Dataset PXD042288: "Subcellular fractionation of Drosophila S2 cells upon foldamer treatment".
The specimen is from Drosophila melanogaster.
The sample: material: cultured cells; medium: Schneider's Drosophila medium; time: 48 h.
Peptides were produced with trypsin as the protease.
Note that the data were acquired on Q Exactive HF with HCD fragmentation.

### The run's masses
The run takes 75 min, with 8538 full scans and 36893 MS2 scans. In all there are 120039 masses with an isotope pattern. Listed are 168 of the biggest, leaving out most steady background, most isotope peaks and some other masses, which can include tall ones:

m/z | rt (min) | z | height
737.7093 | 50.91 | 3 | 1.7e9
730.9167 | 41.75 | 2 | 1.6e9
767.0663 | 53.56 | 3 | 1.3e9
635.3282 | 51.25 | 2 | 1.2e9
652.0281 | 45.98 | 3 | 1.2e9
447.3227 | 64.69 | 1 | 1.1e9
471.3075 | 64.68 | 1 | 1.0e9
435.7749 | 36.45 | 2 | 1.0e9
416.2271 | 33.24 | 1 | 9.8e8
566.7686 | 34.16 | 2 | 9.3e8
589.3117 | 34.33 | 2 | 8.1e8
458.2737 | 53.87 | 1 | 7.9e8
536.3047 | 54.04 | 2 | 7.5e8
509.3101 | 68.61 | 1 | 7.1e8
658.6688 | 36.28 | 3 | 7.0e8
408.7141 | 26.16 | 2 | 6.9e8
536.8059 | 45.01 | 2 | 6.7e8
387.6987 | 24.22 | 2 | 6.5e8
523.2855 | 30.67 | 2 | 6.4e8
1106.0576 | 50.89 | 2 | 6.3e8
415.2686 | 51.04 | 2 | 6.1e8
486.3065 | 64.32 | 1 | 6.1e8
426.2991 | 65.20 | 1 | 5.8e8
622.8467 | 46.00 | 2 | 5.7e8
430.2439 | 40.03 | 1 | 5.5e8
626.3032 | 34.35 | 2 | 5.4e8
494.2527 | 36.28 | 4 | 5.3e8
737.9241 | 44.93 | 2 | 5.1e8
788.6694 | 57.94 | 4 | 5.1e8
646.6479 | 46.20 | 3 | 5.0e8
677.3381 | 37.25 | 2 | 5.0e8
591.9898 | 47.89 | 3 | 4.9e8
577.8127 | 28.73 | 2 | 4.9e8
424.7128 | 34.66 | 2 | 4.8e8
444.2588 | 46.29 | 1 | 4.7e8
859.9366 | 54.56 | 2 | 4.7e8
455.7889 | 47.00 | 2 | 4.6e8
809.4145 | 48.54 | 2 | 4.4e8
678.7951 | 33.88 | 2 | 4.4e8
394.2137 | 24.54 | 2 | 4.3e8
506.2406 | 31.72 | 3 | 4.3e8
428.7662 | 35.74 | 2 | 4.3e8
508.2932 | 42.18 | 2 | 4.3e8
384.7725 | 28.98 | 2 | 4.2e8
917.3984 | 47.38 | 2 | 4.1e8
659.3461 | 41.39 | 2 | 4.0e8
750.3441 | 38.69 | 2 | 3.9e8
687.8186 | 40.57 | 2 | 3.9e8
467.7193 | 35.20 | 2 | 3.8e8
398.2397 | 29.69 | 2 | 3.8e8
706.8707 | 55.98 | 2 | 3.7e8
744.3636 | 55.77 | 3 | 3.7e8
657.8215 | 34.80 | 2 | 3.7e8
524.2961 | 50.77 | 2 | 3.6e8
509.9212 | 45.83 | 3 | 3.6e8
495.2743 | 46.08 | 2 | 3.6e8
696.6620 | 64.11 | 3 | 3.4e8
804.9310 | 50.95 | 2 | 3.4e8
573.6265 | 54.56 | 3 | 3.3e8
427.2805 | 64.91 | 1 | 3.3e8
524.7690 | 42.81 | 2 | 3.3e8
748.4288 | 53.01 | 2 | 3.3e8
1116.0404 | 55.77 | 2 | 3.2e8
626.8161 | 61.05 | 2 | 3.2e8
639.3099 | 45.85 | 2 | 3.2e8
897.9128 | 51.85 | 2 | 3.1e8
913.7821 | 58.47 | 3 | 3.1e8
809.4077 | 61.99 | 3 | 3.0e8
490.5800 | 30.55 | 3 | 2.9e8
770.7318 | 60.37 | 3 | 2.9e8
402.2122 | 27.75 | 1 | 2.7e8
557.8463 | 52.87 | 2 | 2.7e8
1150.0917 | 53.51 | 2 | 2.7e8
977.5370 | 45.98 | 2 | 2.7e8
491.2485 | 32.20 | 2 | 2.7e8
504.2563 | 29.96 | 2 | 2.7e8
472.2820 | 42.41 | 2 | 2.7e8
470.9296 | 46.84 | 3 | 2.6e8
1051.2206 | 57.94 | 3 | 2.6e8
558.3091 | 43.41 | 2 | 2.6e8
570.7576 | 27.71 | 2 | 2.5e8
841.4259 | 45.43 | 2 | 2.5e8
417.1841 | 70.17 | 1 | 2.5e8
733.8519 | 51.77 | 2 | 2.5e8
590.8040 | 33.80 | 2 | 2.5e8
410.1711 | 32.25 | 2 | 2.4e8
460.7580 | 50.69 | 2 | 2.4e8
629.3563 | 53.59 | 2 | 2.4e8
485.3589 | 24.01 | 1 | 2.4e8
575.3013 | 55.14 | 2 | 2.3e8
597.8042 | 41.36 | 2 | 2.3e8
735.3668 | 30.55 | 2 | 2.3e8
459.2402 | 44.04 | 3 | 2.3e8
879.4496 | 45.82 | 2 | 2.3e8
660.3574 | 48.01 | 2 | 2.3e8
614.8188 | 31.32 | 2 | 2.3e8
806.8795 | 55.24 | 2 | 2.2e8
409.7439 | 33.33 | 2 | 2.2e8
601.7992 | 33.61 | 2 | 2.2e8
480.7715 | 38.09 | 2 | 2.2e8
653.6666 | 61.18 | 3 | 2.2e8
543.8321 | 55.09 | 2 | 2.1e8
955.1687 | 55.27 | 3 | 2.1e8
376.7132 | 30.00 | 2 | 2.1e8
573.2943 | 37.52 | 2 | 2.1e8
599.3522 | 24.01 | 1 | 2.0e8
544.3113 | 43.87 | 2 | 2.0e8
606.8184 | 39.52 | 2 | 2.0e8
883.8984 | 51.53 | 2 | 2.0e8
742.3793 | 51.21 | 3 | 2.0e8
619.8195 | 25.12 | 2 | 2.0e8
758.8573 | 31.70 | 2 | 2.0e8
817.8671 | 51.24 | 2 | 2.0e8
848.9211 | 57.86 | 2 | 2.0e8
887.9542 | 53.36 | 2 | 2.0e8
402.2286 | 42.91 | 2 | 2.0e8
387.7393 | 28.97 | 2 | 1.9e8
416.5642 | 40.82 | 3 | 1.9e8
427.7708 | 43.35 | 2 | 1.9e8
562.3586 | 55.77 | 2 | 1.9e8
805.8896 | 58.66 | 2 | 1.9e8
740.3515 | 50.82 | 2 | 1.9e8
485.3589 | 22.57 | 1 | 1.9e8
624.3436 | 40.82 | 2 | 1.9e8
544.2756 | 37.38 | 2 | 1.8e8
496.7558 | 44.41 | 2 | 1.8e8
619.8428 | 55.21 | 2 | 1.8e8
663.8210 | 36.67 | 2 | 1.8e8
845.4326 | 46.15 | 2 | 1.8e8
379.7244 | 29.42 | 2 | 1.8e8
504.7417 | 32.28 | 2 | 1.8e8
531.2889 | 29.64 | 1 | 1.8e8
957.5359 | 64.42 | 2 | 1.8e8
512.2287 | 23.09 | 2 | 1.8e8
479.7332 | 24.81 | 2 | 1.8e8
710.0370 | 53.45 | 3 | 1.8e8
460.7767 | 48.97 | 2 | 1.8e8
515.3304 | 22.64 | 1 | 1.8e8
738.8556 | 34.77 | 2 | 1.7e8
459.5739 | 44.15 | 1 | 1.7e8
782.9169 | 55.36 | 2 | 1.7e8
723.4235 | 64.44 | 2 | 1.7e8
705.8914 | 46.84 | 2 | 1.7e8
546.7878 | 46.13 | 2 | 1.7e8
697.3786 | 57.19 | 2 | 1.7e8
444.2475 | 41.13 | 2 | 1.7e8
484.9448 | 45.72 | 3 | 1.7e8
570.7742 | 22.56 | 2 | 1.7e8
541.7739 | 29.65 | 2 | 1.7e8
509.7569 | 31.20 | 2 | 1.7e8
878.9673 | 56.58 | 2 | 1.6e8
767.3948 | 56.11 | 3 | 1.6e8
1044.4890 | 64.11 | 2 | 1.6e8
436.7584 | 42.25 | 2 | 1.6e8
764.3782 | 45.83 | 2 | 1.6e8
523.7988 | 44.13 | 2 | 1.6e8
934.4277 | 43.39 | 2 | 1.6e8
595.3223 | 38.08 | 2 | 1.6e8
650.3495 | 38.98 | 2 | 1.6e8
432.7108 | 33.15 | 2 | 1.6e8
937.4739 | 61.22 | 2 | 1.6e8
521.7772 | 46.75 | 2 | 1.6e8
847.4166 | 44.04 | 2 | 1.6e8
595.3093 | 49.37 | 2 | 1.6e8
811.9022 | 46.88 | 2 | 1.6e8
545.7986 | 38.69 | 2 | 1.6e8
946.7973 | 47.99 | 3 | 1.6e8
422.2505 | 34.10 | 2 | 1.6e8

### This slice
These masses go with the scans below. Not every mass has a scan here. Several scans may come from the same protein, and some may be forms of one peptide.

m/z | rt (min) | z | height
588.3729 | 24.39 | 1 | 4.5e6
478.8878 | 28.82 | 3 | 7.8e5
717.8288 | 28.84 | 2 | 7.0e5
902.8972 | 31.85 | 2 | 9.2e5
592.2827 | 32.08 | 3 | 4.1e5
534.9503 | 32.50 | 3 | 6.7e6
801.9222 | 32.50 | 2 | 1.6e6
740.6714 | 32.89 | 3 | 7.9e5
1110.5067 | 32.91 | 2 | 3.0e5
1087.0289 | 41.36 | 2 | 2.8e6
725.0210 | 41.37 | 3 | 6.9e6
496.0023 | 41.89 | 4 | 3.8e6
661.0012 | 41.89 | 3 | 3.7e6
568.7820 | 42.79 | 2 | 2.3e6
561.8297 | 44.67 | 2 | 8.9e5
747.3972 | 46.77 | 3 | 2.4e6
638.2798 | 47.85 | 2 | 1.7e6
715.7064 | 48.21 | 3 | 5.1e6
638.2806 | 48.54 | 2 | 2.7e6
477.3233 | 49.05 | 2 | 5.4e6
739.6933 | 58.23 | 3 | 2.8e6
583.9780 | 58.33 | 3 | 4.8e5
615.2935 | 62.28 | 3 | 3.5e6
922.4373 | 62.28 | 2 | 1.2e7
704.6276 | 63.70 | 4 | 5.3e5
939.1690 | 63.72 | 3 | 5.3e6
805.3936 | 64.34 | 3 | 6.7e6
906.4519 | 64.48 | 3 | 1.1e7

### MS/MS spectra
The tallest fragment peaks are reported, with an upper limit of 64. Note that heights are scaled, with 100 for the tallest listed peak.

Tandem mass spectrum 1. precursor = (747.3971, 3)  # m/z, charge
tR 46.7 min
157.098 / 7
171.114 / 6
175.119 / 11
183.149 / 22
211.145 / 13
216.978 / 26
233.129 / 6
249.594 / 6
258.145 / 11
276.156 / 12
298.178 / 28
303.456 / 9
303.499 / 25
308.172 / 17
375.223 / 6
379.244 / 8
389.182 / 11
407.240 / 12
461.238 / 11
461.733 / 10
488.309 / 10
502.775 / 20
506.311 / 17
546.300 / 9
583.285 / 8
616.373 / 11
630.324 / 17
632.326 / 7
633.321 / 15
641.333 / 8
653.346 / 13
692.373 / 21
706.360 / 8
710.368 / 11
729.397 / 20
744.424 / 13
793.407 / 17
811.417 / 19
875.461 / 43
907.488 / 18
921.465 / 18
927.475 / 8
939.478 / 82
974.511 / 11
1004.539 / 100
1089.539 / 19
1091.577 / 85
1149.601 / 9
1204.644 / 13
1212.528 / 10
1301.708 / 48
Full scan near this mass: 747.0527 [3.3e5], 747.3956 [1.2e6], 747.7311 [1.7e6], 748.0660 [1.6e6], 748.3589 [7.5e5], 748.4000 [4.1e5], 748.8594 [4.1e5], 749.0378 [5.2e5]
Matched peaks:
y2 276.156
y3 375.223
y4 488.309
y5 616.373
y6 744.424
y7 907.488
y8 1004.539
y8++ 502.775
y9 1091.577
y9++ 546.300
y10 1204.644
y11 1301.708
b2 171.114
b3 308.172
b4 407.240
b5 506.311
b6 653.346
b7 710.368
b8 811.417
b9 939.478
b11 1149.601
y2-H2O 258.145
b8-H2O 793.407
b9-H2O 921.465
b9-H2O++ 461.238
b9-NH3++ 461.733
b18-NH3++ 974.511
a4 379.244
internal-PL-CO 183.149
internal-PL 211.145
internal-PLS 298.178
internal-PYQ 389.182
internal-PYQQL 630.324
internal-PYQQLV 729.397
Leading candidate: LGHVVM[+15.9949]GTQPLSPYQQLVEK
Conf.: firm
Other contenders: n/a

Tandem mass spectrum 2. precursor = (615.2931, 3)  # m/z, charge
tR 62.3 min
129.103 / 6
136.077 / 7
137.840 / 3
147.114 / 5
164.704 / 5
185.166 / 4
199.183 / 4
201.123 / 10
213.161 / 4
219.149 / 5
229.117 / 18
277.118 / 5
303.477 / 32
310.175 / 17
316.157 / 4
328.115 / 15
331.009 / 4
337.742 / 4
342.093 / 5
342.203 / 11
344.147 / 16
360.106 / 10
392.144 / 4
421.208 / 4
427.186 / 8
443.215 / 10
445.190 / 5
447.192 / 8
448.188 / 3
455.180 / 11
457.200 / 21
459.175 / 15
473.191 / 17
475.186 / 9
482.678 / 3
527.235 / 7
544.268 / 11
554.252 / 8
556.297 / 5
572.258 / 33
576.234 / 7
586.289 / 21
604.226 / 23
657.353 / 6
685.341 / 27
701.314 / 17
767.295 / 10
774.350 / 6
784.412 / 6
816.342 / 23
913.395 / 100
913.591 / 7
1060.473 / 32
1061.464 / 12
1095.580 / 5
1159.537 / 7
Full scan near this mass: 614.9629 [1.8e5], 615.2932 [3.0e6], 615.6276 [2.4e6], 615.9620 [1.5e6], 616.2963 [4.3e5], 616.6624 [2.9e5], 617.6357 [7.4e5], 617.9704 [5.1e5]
Matched peaks:
y1 147.114
y2 310.175
y4 586.289
y5 701.314
y6 816.342
y7 913.395
y7++ 457.200
y8 1060.473
y9 1159.537
b2 229.117
b3 344.147
b4 459.175
b5 572.258
b6 685.341
b7 784.412
y1-H2O 129.103
y3-H2O 421.208
b5-H2O 554.252
a2 201.123
internal-IV-CO 185.166
internal-IV 213.161
internal-FE 277.118
internal-PDD 328.115
internal-EDD-H2O 342.093
internal-DLI 342.203
internal-EDD 360.106
internal-DFE 392.144
internal-EDDL 473.191
internal-FPDD 475.186
internal-PDDFE 604.226
internal-PDDFEY 767.295
imm(Y) 136.077
Leading candidate: VEDDLIVFPDDFEYK
Conf.: firm
Other contenders: n/a

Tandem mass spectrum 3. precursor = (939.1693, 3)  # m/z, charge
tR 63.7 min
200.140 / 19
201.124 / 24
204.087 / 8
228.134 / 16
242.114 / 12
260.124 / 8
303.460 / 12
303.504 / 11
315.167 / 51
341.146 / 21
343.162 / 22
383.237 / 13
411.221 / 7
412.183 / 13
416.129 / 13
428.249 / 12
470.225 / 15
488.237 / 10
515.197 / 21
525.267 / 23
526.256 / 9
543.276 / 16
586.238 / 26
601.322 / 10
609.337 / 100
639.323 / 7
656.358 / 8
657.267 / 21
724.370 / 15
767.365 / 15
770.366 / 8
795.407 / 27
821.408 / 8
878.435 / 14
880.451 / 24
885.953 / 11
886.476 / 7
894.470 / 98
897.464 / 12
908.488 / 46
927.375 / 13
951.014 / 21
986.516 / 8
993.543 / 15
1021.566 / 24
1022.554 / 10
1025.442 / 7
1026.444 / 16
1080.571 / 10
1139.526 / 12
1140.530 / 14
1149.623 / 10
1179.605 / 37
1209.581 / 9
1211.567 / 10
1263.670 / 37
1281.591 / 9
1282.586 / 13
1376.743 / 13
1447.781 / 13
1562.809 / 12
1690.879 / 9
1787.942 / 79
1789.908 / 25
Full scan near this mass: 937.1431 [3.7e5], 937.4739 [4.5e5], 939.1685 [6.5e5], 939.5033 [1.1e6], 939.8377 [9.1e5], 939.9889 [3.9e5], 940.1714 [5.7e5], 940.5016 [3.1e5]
Matched peaks:
y3 383.237
y5 609.337
y6 724.370
y7 795.407
y8 908.488
y9 1021.566
y10 1149.623
y11 1263.670
y12 1376.743
y13 1447.781
y14 1562.809
y16 1690.879
y17 1787.942
y17++ 894.470
y18++ 951.014
y19++ 986.516
y21++ 1080.571
b2 201.124
b3 315.167
b4 428.249
b5 543.276
b6 656.358
y17-NH3++ 885.953
b4-NH3 411.221
b5-H2O 525.267
b5-NH3 526.256
b6-NH3 639.323
b9-H2O 897.464
internal-LN-CO 200.140
internal-LN 228.134
internal-STA-H2O 242.114
internal-STA 260.124
internal-PGAD 341.146
internal-NID 343.162
internal-PGADA 412.183
Leading candidate: SLNIDLSTALPGADAINQIIADPEHVK
Conf.: firm
Other contenders: n/a

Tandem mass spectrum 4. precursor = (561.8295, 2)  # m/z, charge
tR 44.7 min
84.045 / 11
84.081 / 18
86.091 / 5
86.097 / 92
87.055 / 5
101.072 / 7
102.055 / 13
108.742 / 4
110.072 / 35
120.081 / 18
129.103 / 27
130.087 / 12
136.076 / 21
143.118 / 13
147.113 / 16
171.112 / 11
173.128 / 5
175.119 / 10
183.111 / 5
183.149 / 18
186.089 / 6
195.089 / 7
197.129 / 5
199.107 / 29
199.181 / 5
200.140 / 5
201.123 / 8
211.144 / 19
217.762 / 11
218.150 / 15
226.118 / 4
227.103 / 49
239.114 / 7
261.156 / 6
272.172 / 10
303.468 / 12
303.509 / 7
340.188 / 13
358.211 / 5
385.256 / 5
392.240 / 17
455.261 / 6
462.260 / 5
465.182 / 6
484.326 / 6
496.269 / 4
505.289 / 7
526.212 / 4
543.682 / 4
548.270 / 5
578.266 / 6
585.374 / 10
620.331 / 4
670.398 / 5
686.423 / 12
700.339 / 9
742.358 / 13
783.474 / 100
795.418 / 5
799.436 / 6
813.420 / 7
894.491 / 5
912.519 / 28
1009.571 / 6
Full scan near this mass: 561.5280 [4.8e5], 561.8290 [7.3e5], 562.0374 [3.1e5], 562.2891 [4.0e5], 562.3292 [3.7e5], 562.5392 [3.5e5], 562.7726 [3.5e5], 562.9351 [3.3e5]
Matched peaks:
y1 175.119
y2 272.172
y3 385.256
y4 484.326
y5 585.374
y6 686.423
y7 783.474
y7++ 392.240
y8 912.519
y9 1009.571
y9++ 505.289
b2 211.144
b3 340.188
a2 183.149
internal-PT-CO 171.112
internal-TV-CO 173.128
internal-TV-H2O 183.111
internal-PT 199.107
internal-TV 201.123
internal-PE 227.103
imm(E-H2O) 84.045
imm(L/I) 86.097
imm(E) 102.055
Leading candidate: LPEPTTVLPR
Conf.: firm
Other contenders: n/a

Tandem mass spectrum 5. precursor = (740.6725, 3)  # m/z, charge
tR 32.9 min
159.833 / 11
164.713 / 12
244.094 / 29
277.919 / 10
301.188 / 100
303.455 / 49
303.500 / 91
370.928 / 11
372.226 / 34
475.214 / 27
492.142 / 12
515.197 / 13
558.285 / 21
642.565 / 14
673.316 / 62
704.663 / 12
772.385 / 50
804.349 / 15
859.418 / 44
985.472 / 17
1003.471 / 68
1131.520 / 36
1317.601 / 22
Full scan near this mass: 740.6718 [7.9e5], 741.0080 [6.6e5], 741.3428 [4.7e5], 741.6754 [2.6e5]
Matched peaks:
y3 301.188
y4 372.226
y6 558.285
y7 673.316
y8 772.385
y9 859.418
y11 1003.471
y13 1131.520
y15 1317.601
b5 475.214
b8 804.349
b3-H2O 244.094
Leading candidate: SSSNVNSQVGEGAGSSVDADAPGK
Conf.: good
Other contenders: n/a

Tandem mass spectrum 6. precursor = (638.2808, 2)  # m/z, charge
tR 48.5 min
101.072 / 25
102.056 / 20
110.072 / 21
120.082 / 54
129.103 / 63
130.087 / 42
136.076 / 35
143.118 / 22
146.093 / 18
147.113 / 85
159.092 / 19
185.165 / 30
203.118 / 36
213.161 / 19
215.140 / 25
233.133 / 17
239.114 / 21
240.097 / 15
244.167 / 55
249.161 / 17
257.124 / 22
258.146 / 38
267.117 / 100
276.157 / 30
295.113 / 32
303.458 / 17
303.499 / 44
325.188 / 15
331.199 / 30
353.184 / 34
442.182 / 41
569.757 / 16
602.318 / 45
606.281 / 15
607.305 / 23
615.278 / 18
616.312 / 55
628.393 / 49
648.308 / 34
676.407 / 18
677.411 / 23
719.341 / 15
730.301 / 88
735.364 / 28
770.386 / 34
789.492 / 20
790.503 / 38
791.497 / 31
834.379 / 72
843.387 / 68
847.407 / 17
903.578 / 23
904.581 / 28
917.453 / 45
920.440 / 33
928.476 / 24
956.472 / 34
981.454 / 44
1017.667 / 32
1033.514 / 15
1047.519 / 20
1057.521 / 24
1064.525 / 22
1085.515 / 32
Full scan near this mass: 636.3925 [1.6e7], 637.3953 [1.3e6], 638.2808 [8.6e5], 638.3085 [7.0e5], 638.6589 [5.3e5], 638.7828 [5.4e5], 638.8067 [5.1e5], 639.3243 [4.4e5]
Matched peaks:
y1 147.113
y2 244.167
y5 648.308
y6 834.379
y7 981.454
b2 295.113
b3 442.182
y1-H2O 129.103
y1-NH3 130.087
y6-CH4SO 770.386
y7-CH4SO 917.453
y8-CH4SO 1064.525
a2 267.117
prec-CH4SO++ 606.281
imm(Q) 101.072
imm(E) 102.056
imm(F) 120.082
imm(W) 159.092
Leading candidate: M[+15.9949]FFWM[+15.9949]QEPK
Conf.: firm
Other contenders: n/a

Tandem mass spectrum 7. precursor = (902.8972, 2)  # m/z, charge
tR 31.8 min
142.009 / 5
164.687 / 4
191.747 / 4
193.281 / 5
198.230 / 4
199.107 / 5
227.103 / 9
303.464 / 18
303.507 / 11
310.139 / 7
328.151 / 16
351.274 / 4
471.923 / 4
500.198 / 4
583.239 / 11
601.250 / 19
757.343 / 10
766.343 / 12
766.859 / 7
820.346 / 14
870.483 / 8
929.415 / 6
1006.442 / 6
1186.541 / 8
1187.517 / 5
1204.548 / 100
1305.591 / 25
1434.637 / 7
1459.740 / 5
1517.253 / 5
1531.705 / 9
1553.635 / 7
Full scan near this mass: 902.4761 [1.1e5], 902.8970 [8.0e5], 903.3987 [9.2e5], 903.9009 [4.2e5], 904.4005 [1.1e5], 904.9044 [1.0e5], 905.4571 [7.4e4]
Matched peaks:
y7 820.346
y9 1006.442
y11 1204.548
y12 1305.591
y13 1434.637
y14 1531.705
y14++ 766.343
b5 500.198
b6 601.250
y11-H2O 1186.541
y11-NH3 1187.517
y14-H2O++ 757.343
b6-H2O 583.239
internal-TP 199.107
internal-PE 227.103
internal-PET-H2O 310.139
internal-PET 328.151
Leading candidate: ASDPETPTSVARDENTD
Conf.: good
Other contenders: n/a

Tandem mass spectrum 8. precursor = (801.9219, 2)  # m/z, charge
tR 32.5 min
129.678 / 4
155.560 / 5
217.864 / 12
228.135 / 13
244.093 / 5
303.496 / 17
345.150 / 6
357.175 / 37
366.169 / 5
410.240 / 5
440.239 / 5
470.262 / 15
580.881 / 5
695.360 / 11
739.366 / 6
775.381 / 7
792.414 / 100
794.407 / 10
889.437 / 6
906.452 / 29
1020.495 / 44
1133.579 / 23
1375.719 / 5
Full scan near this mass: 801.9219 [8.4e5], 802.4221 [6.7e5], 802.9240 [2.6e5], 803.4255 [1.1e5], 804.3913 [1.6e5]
Matched peaks:
y3 440.239
y6 695.360
y7 792.414
y8 906.452
y9 1020.495
y10 1133.579
y12 1375.719
b2 228.135
b3 357.175
b4 470.262
y7-NH3 775.381
y8-NH3 889.437
b7-NH3 794.407
internal-NE 244.093
Leading candidate: INELLNNPPSAHQR
Conf.: firm
Other contenders: n/a

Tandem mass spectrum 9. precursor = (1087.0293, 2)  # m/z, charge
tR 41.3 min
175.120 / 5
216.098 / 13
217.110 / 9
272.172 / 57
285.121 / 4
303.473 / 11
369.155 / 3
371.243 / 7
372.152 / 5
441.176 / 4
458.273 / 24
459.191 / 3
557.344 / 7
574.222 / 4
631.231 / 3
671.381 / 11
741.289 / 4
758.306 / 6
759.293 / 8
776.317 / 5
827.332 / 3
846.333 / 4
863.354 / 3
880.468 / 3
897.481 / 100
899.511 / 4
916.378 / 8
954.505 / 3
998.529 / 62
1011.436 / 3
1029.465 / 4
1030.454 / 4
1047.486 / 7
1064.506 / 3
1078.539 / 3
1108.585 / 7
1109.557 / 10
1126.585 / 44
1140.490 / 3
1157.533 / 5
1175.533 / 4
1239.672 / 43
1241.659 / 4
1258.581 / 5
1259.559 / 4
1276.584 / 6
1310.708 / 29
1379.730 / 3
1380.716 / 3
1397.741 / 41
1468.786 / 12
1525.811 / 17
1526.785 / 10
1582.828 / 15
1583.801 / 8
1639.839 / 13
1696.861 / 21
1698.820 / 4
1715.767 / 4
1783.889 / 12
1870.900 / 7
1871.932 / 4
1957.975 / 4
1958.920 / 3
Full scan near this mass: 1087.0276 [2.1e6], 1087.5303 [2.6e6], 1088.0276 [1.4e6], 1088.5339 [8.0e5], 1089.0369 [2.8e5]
Matched peaks:
y1 175.120
y2 272.172
y3 371.243
y4 458.273
y5 557.344
y6 671.381
y8 897.481
y9 998.529
y10 1126.585
y11 1239.672
y12 1310.708
y13 1397.741
y14 1468.786
y15 1525.811
y16 1582.828
y17 1639.839
y18 1696.861
y19 1783.889
y20 1870.900
y21 1957.975
b2 216.098
b10 776.317
b11 863.354
b13 1047.486
b14 1175.533
b15 1276.584
b19 1715.767
y8-NH3 880.468
y10-H2O 1108.585
y10-NH3 1109.557
y13-H2O 1379.730
y13-NH3 1380.716
b3-H2O 285.121
b4-H2O 372.152
b5-H2O 459.191
b8-NH3 631.231
b10-H2O 758.306
b10-NH3 759.293
b11-NH3 846.333
b12-H2O 916.378
b13-H2O 1029.465
b13-NH3 1030.454
b14-H2O 1157.533
b15-H2O 1258.581
b15-NH3 1259.559
Leading candidate: NTSSSGGGGASALQTPENVSVPR
Conf.: firm
Other contenders: n/a

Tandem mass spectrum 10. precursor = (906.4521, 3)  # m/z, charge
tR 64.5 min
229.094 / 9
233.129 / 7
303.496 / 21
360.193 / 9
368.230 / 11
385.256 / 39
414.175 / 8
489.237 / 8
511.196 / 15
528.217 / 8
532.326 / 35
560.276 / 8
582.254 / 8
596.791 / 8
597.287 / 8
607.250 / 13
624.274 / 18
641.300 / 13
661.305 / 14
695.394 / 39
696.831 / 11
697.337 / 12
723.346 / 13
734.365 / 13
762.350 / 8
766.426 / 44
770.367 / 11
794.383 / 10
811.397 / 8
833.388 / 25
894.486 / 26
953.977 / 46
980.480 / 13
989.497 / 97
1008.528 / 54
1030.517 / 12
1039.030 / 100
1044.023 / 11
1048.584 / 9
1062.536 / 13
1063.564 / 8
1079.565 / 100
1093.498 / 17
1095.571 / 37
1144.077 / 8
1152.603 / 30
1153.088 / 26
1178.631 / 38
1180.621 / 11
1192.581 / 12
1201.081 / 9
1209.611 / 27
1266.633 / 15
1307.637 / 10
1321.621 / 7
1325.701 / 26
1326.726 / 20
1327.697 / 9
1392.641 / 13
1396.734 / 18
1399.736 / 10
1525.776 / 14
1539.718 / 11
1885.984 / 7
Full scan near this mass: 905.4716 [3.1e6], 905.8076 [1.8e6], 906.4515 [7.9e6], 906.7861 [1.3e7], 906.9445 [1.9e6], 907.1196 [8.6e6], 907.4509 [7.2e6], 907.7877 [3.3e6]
Matched peaks: none
Leading candidate: unassigned

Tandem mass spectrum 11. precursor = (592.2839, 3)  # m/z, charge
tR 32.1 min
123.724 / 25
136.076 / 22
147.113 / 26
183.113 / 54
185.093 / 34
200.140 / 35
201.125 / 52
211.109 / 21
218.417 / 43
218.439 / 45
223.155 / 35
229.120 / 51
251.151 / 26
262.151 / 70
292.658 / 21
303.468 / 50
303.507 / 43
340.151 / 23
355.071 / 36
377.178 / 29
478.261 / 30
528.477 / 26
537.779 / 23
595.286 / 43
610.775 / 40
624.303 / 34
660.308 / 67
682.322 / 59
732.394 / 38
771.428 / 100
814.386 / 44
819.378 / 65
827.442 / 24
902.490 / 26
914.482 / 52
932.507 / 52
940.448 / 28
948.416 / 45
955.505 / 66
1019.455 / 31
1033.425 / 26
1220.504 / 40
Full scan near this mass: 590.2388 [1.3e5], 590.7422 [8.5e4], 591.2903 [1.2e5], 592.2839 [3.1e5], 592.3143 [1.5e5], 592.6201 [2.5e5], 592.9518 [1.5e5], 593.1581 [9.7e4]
Matched peaks:
y5 595.286
y6 682.322
y7 819.378
y8 948.416
y9 1019.455
y11++ 610.775
y12++ 660.308
b8 827.442
b2-NH3 211.109
b3-NH3 340.151
a2 200.140
imm(Y) 136.076
Leading candidate: QVEVVSNAEHSGEYAR
Conf.: good
Other contenders: n/a

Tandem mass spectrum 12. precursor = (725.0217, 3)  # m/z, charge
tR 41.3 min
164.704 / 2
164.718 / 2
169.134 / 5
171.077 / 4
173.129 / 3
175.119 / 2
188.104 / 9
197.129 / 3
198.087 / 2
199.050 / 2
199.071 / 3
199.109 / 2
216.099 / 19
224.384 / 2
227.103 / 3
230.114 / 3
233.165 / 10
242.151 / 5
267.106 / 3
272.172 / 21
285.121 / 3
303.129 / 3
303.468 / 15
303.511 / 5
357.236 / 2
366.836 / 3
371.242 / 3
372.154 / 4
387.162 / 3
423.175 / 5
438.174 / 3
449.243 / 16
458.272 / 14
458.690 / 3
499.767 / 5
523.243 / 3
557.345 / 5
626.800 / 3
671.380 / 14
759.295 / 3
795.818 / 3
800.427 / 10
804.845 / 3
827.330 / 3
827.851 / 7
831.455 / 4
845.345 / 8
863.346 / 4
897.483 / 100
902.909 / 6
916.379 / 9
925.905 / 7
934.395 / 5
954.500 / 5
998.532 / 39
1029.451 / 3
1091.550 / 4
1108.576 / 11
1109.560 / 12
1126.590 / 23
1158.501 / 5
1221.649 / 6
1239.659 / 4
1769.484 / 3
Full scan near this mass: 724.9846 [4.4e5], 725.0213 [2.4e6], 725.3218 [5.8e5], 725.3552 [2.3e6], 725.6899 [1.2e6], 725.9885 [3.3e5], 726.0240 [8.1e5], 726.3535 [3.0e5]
The same neutral mass as scan 9, at another charge and at about the same time. The peaks in common include that scan's y3, y4, y5, y6, y8, y9, y10 and y11.
Matched peaks:
y1 175.119
y2 272.172
y3 371.242
y4 458.272
y5 557.345
y6 671.380
y7 800.427
y8 897.483
y8++ 449.243
y9 998.532
y9++ 499.767
y10 1126.590
y11 1239.659
b2 216.099
b3 303.129
b11 863.346
b12 934.395
y10-H2O 1108.576
y10-NH3 1109.560
y11-H2O 1221.649
b2-H2O 198.087
b2-NH3 199.071
b3-H2O 285.121
b4-H2O 372.154
b10-NH3 759.295
b11-H2O 845.345
b12-H2O 916.379
b13-H2O 1029.451
b14-NH3 1158.501
a2 188.104
internal-VP-CO 169.134
internal-VP 197.129
internal-TP 199.109
internal-PE 227.103
internal-QT 230.114
internal-LQ 242.151
Leading candidate: NTSSSGGGGASALQTPENVSVPR
Conf.: firm
Other contenders: n/a

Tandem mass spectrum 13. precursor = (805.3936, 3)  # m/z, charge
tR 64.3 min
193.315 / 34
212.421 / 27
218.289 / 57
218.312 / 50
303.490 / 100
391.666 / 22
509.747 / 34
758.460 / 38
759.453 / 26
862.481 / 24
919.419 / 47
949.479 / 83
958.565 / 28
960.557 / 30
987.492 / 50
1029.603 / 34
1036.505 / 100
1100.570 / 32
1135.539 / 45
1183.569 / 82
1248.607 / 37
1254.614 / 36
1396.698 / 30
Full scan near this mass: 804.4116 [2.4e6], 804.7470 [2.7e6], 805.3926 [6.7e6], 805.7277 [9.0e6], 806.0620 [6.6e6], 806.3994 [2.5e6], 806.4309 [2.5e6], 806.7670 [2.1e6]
Matched peaks:
y8 949.479
y9 1036.505
y10 1183.569
y11 1254.614
y13 1396.698
b8 919.419
y9-H2O++ 509.747
Leading candidate: QFELSNEAVAAAFSGNLEDFVR
Conf.: good
Other contenders: n/a

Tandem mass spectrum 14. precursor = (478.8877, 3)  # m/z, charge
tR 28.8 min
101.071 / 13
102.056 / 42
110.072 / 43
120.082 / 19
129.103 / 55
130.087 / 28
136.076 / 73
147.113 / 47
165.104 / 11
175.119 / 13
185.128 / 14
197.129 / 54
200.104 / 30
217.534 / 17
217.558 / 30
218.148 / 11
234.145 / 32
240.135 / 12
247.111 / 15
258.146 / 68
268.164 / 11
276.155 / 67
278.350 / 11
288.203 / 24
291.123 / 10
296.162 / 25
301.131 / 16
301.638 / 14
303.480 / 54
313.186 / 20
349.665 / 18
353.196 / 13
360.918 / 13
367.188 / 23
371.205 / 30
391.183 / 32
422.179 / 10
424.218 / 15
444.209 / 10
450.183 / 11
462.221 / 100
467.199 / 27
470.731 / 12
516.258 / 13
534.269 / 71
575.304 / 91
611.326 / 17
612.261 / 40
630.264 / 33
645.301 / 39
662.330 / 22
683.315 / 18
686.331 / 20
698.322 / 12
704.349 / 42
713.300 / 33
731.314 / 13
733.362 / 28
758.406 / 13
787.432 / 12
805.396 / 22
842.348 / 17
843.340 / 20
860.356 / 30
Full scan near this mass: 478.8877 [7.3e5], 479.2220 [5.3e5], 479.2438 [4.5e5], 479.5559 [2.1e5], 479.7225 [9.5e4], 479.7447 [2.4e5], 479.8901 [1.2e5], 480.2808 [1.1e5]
Matched peaks:
y1 147.113
y2 276.155
y3 391.183
y4 462.221
y5 575.304
y6 704.349
y7 805.396
b5 467.199
b6 630.264
b7 731.314
b8 860.356
y1-H2O 129.103
y1-NH3 130.087
y2-H2O 258.146
y4-H2O 444.209
y6-H2O 686.331
b3-H2O 291.123
b7-H2O 713.300
b8-H2O 842.348
internal-LA 185.128
imm(E) 102.056
imm(H) 110.072
imm(Y) 136.076
Leading candidate: NGHGTYTELADEK
Conf.: firm
Other contenders: n/a

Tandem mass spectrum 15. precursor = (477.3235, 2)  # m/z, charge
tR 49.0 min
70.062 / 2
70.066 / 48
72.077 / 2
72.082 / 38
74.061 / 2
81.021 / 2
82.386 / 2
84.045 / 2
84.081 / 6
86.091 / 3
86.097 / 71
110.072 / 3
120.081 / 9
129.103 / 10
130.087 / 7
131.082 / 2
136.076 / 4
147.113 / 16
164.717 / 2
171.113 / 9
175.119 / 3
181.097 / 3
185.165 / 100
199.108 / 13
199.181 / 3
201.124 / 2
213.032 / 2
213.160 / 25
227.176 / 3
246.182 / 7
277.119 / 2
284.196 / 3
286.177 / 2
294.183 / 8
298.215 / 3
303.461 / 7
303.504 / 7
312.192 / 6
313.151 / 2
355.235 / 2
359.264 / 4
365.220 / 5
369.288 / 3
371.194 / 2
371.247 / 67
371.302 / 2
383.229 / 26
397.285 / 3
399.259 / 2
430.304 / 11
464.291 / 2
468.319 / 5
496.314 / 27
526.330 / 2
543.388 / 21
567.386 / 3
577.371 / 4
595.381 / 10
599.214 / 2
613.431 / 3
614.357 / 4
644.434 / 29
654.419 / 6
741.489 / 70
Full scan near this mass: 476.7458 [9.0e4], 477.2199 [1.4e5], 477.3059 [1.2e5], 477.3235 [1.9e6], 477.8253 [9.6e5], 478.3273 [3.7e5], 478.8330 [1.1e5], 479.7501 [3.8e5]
Matched peaks:
y1 147.113
y2 246.182
y3 359.264
y4 430.304
y5 543.388
y6 644.434
y7 741.489
y7++ 371.247
b2 213.160
b6 595.381
y1-H2O 129.103
y1-NH3 130.087
b6-H2O 577.371
a2 185.165
a6 567.386
prec-H2O++ 468.319
internal-PT-CO 171.113
internal-PT-H2O 181.097
internal-PT 199.108
internal-ALV 284.196
internal-TIA 286.177
internal-IPT-H2O 294.183
internal-IAL 298.215
internal-IPT 312.192
internal-PTIA 383.229
internal-IALV 397.285
internal-TIAL 399.259
internal-PTIAL 496.314
imm(P) 70.066
imm(V) 72.082
imm(T) 74.061
imm(K-NH3) 84.081
imm(L/I) 86.097
Leading candidate: VIPTIALVK
Conf.: firm
Other contenders: n/a

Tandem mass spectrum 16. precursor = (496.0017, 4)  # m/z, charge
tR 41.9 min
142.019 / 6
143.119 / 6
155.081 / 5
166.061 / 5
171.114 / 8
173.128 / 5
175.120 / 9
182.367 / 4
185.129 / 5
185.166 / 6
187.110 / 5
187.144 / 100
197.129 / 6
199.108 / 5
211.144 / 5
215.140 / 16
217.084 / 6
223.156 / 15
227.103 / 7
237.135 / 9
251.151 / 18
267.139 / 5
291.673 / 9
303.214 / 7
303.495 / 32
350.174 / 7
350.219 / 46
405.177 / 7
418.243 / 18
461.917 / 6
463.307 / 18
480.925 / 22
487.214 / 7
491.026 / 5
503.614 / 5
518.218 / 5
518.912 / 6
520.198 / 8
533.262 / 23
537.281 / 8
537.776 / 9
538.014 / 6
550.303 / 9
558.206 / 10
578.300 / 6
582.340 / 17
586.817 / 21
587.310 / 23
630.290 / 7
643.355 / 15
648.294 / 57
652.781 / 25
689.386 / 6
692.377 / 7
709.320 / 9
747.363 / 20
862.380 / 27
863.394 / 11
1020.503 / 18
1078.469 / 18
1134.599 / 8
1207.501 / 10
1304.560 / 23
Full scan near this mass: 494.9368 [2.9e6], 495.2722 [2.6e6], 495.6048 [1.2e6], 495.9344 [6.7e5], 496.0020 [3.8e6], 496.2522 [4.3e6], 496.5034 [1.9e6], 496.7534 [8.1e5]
Matched peaks:
y2 303.214
y3 418.243
y4 533.262
y4++ 267.139
y5 648.294
y6 747.363
y7 862.380
y9 1078.469
y10 1207.501
y11 1304.560
y11++ 652.781
y12++ 709.320
y13+++ 518.912
b2 215.140
y5-H2O 630.290
y8-H2O++ 487.214
b2-H2O 197.129
a2 187.144
internal-PE-CO 199.108
internal-LP 211.144
internal-ES 217.084
internal-HL-CO 223.156
internal-PE 227.103
internal-VH 237.135
internal-HL 251.151
internal-IVH 350.219
internal-PESED 558.206
Leading candidate: TLIVHLPESEDVDDDRK
Conf.: firm
Other contenders: n/a

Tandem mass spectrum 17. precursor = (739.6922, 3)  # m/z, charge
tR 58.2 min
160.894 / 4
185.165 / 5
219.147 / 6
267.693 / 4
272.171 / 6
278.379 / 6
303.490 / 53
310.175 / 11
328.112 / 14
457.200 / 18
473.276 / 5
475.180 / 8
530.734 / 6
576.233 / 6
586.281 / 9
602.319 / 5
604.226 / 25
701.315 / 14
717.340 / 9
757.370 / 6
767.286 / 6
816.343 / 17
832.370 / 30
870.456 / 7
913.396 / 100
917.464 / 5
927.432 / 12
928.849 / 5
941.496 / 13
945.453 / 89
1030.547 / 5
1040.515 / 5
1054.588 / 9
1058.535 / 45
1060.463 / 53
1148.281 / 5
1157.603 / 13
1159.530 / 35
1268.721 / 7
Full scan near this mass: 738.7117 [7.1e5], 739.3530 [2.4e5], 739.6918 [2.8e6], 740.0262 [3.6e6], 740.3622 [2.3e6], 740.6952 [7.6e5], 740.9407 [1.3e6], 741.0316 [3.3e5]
Relative to scan 2, the neutral mass is about 373.20 Da heavier. Shared peaks include that scan's y2, y4, y5, y6, y7, y7++, y8 and y9. Shifted by that mass: scan 2's b2 to 602.319 (b6 here), b3 to 717.340 (b7 here), b4 to 832.370 (b8 here), b5 to 945.453 (b9 here), b6 to 1058.535 (b10 here).
Matched peaks:
y2 310.175
y4 586.281
y5 701.315
y6 816.343
y7 913.396
y7++ 457.200
y8 1060.463
y8++ 530.734
y9 1159.530
b5 473.276
b6 602.319
b7 717.340
b8 832.370
b9 945.453
b10 1058.535
b11 1157.603
b9-H2O 927.432
b10-H2O 1040.515
a9 917.464
a10 1030.547
internal-PDD 328.112
internal-FPDD 475.180
internal-PDDFE 604.226
internal-PDDFEY 767.286
Leading candidate: TSGKVEDDLIVFPDDFEYK
Conf.: firm
Other contenders: n/a

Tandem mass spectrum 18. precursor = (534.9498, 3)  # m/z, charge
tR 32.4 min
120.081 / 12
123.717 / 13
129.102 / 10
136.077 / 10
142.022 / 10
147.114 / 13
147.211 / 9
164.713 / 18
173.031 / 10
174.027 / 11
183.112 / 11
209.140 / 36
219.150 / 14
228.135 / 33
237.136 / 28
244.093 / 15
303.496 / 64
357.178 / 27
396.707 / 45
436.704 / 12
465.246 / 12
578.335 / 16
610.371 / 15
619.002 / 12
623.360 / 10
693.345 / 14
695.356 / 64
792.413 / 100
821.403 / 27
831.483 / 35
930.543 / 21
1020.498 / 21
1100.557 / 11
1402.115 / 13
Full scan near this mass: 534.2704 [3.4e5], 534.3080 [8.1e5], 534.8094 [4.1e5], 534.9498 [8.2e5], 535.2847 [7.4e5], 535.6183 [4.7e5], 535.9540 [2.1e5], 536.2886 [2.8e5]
Same neutral mass as scan 8, in a different charge state and at about the same time. Shared peaks include scan 8's b2, b3, y6, y7 and y9.
Matched peaks:
y6 695.356
y7 792.413
y7++ 396.707
y9 1020.498
b2 228.135
b3 357.178
Leading candidate: INELLNNPPSAHQR
Conf.: good
Other contenders: n/a

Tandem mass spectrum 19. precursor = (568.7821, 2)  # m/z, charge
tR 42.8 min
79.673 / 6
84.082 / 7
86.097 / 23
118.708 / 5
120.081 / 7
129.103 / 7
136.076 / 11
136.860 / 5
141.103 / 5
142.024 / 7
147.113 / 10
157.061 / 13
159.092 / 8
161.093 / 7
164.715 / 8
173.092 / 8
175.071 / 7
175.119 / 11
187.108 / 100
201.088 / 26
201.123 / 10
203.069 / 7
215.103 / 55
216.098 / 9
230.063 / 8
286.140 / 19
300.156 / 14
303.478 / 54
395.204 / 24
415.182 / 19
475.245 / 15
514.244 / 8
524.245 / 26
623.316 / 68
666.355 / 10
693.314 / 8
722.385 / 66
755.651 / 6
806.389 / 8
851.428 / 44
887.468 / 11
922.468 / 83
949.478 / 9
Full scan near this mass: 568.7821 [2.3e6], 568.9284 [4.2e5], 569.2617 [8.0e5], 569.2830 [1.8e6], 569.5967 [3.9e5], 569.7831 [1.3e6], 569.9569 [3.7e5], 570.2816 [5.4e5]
Matched peaks:
y1 175.119
y3 395.204
y4 524.245
y5 623.316
y6 722.385
y7 851.428
y8 922.468
b2 215.103
b3 286.140
b4 415.182
a2 187.108
internal-AE-CO 173.092
internal-AE 201.088
internal-VAE 300.156
imm(Y) 136.076
Leading candidate: DVAEVVEYGR
Conf.: firm
Other contenders: n/a

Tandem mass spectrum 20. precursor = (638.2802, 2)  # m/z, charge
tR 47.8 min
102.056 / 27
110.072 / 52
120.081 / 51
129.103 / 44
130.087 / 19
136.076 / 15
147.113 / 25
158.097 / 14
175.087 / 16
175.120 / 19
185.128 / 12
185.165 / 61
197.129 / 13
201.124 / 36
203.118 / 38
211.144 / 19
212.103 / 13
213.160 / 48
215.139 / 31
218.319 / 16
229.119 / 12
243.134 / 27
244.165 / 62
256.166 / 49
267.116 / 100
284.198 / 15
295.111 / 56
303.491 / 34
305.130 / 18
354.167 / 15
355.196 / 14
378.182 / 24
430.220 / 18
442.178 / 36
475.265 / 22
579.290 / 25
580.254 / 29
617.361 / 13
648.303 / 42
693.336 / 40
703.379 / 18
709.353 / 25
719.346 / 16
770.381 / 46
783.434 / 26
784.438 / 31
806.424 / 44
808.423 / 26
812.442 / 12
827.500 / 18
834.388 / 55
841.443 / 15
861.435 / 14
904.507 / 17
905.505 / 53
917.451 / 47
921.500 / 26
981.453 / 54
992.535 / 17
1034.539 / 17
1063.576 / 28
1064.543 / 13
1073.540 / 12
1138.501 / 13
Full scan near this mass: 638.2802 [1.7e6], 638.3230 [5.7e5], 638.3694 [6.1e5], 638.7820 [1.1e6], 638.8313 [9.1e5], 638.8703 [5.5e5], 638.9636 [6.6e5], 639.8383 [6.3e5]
The same precursor as scan 6. Shared peaks include scan 6's b2, b3, y1, y2, y5, y6 and y7.
Matched peaks:
y1 147.113
y2 244.165
y5 648.303
y6 834.388
y7 981.453
b2 295.111
b3 442.178
y1-H2O 129.103
y1-NH3 130.087
y3-H2O 355.196
y6-CH4SO 770.381
y7-CH4SO 917.451
b3-CH4SO 378.182
a2 267.116
imm(E) 102.056
imm(F) 120.081
Leading candidate: M[+15.9949]FFWM[+15.9949]QEPK
Conf.: firm
Other contenders: n/a

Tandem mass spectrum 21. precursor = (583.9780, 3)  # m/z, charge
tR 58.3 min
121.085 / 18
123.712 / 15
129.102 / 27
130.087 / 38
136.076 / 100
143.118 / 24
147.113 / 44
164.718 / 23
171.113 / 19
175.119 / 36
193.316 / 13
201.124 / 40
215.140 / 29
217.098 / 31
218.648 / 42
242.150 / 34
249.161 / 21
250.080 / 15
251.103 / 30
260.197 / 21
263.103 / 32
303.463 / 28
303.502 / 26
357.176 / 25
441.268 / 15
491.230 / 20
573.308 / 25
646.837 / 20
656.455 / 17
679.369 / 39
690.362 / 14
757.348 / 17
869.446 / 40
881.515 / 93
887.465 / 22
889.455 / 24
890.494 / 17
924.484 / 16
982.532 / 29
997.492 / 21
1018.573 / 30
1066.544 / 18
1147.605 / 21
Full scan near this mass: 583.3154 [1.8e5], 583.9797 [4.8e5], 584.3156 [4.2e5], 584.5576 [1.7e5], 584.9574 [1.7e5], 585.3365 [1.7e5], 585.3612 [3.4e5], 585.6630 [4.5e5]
Matched peaks:
y1 147.113
y2 260.197
y7 881.515
y8 1018.573
b2 263.103
y1-H2O 129.102
y1-NH3 130.087
y11-NH3++ 679.369
internal-DLQ 357.176
imm(Y) 136.076
Leading candidate: FDLQVEHPYTFLLK
Conf.: good
Other contenders: n/a

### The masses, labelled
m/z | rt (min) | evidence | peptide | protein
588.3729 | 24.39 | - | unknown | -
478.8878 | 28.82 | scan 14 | NGHGTYTELADEK | PhLP3
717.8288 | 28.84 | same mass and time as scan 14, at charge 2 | NGHGTYTELADEK | PhLP3
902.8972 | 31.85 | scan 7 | ASDPETPTSVARDENTD | Rpn13
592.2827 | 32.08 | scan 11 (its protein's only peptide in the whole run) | QVEVVSNAEHSGEYAR | Wrb (rests on one peptide)
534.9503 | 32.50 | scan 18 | INELLNNPPSAHQR | Rpn13
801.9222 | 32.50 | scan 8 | INELLNNPPSAHQR | Rpn13
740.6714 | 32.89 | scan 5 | SSSNVNSQVGEGAGSSVDADAPGK | a variant or close relative of Rpn13
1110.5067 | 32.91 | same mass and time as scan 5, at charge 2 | SSSNVNSQVGEGAGSSVDADAPGK | a variant or close relative of Rpn13
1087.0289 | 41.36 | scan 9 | NTSSSGGGGASALQTPENVSVPR | Rpn13
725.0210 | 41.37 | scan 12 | NTSSSGGGGASALQTPENVSVPR | Rpn13
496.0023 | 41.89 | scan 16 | TLIVHLPESEDVDDDRK | Rpn13
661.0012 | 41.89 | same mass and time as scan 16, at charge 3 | TLIVHLPESEDVDDDRK | Rpn13
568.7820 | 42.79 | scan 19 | DVAEVVEYGR | Hexo1
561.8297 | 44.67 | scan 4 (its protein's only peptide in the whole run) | LPEPTTVLPR | Ribosome biogenesis regulatory protein (Q8MR24) (rests on one peptide)
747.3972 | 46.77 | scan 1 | LGHVVM[+15.9949]GTQPLSPYQQLVEK | eIF3e
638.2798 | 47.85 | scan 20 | M[+15.9949]FFWM[+15.9949]QEPK | Rpn13
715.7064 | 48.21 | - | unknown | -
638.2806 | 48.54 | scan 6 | M[+15.9949]FFWM[+15.9949]QEPK | Rpn13
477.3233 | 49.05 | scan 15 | VIPTIALVK | PhLP3
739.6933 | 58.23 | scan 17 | TSGKVEDDLIVFPDDFEYK | Rpn13
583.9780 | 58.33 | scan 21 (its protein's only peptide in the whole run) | FDLQVEHPYTFLLK | CycK (rests on one peptide)
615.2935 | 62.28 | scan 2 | VEDDLIVFPDDFEYK | Rpn13
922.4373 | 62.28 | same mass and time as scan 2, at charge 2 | VEDDLIVFPDDFEYK | Rpn13
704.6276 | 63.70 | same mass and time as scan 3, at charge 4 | SLNIDLSTALPGADAINQIIADPEHVK | Rpn13
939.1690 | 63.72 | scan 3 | SLNIDLSTALPGADAINQIIADPEHVK | Rpn13
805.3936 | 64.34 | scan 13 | QFELSNEAVAAAFSGNLEDFVR | Rpn13
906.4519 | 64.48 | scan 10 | unknown | -

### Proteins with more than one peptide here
- Scans 2, 3, 5, 6, 7, 8, 9, 12, 13, 16, 17, 18 and 20: 10 peptides of Proteasomal ubiquitin receptor ADRM1 homolog (Rpn13, Q7K2G1) or of its close relatives.
- Scans 14 and 15: 2 peptides of Phosducin-like protein 3 (PhLP3, Q9VGV8). These scans cover residues 59-71 and 133-141 of its 216 residues.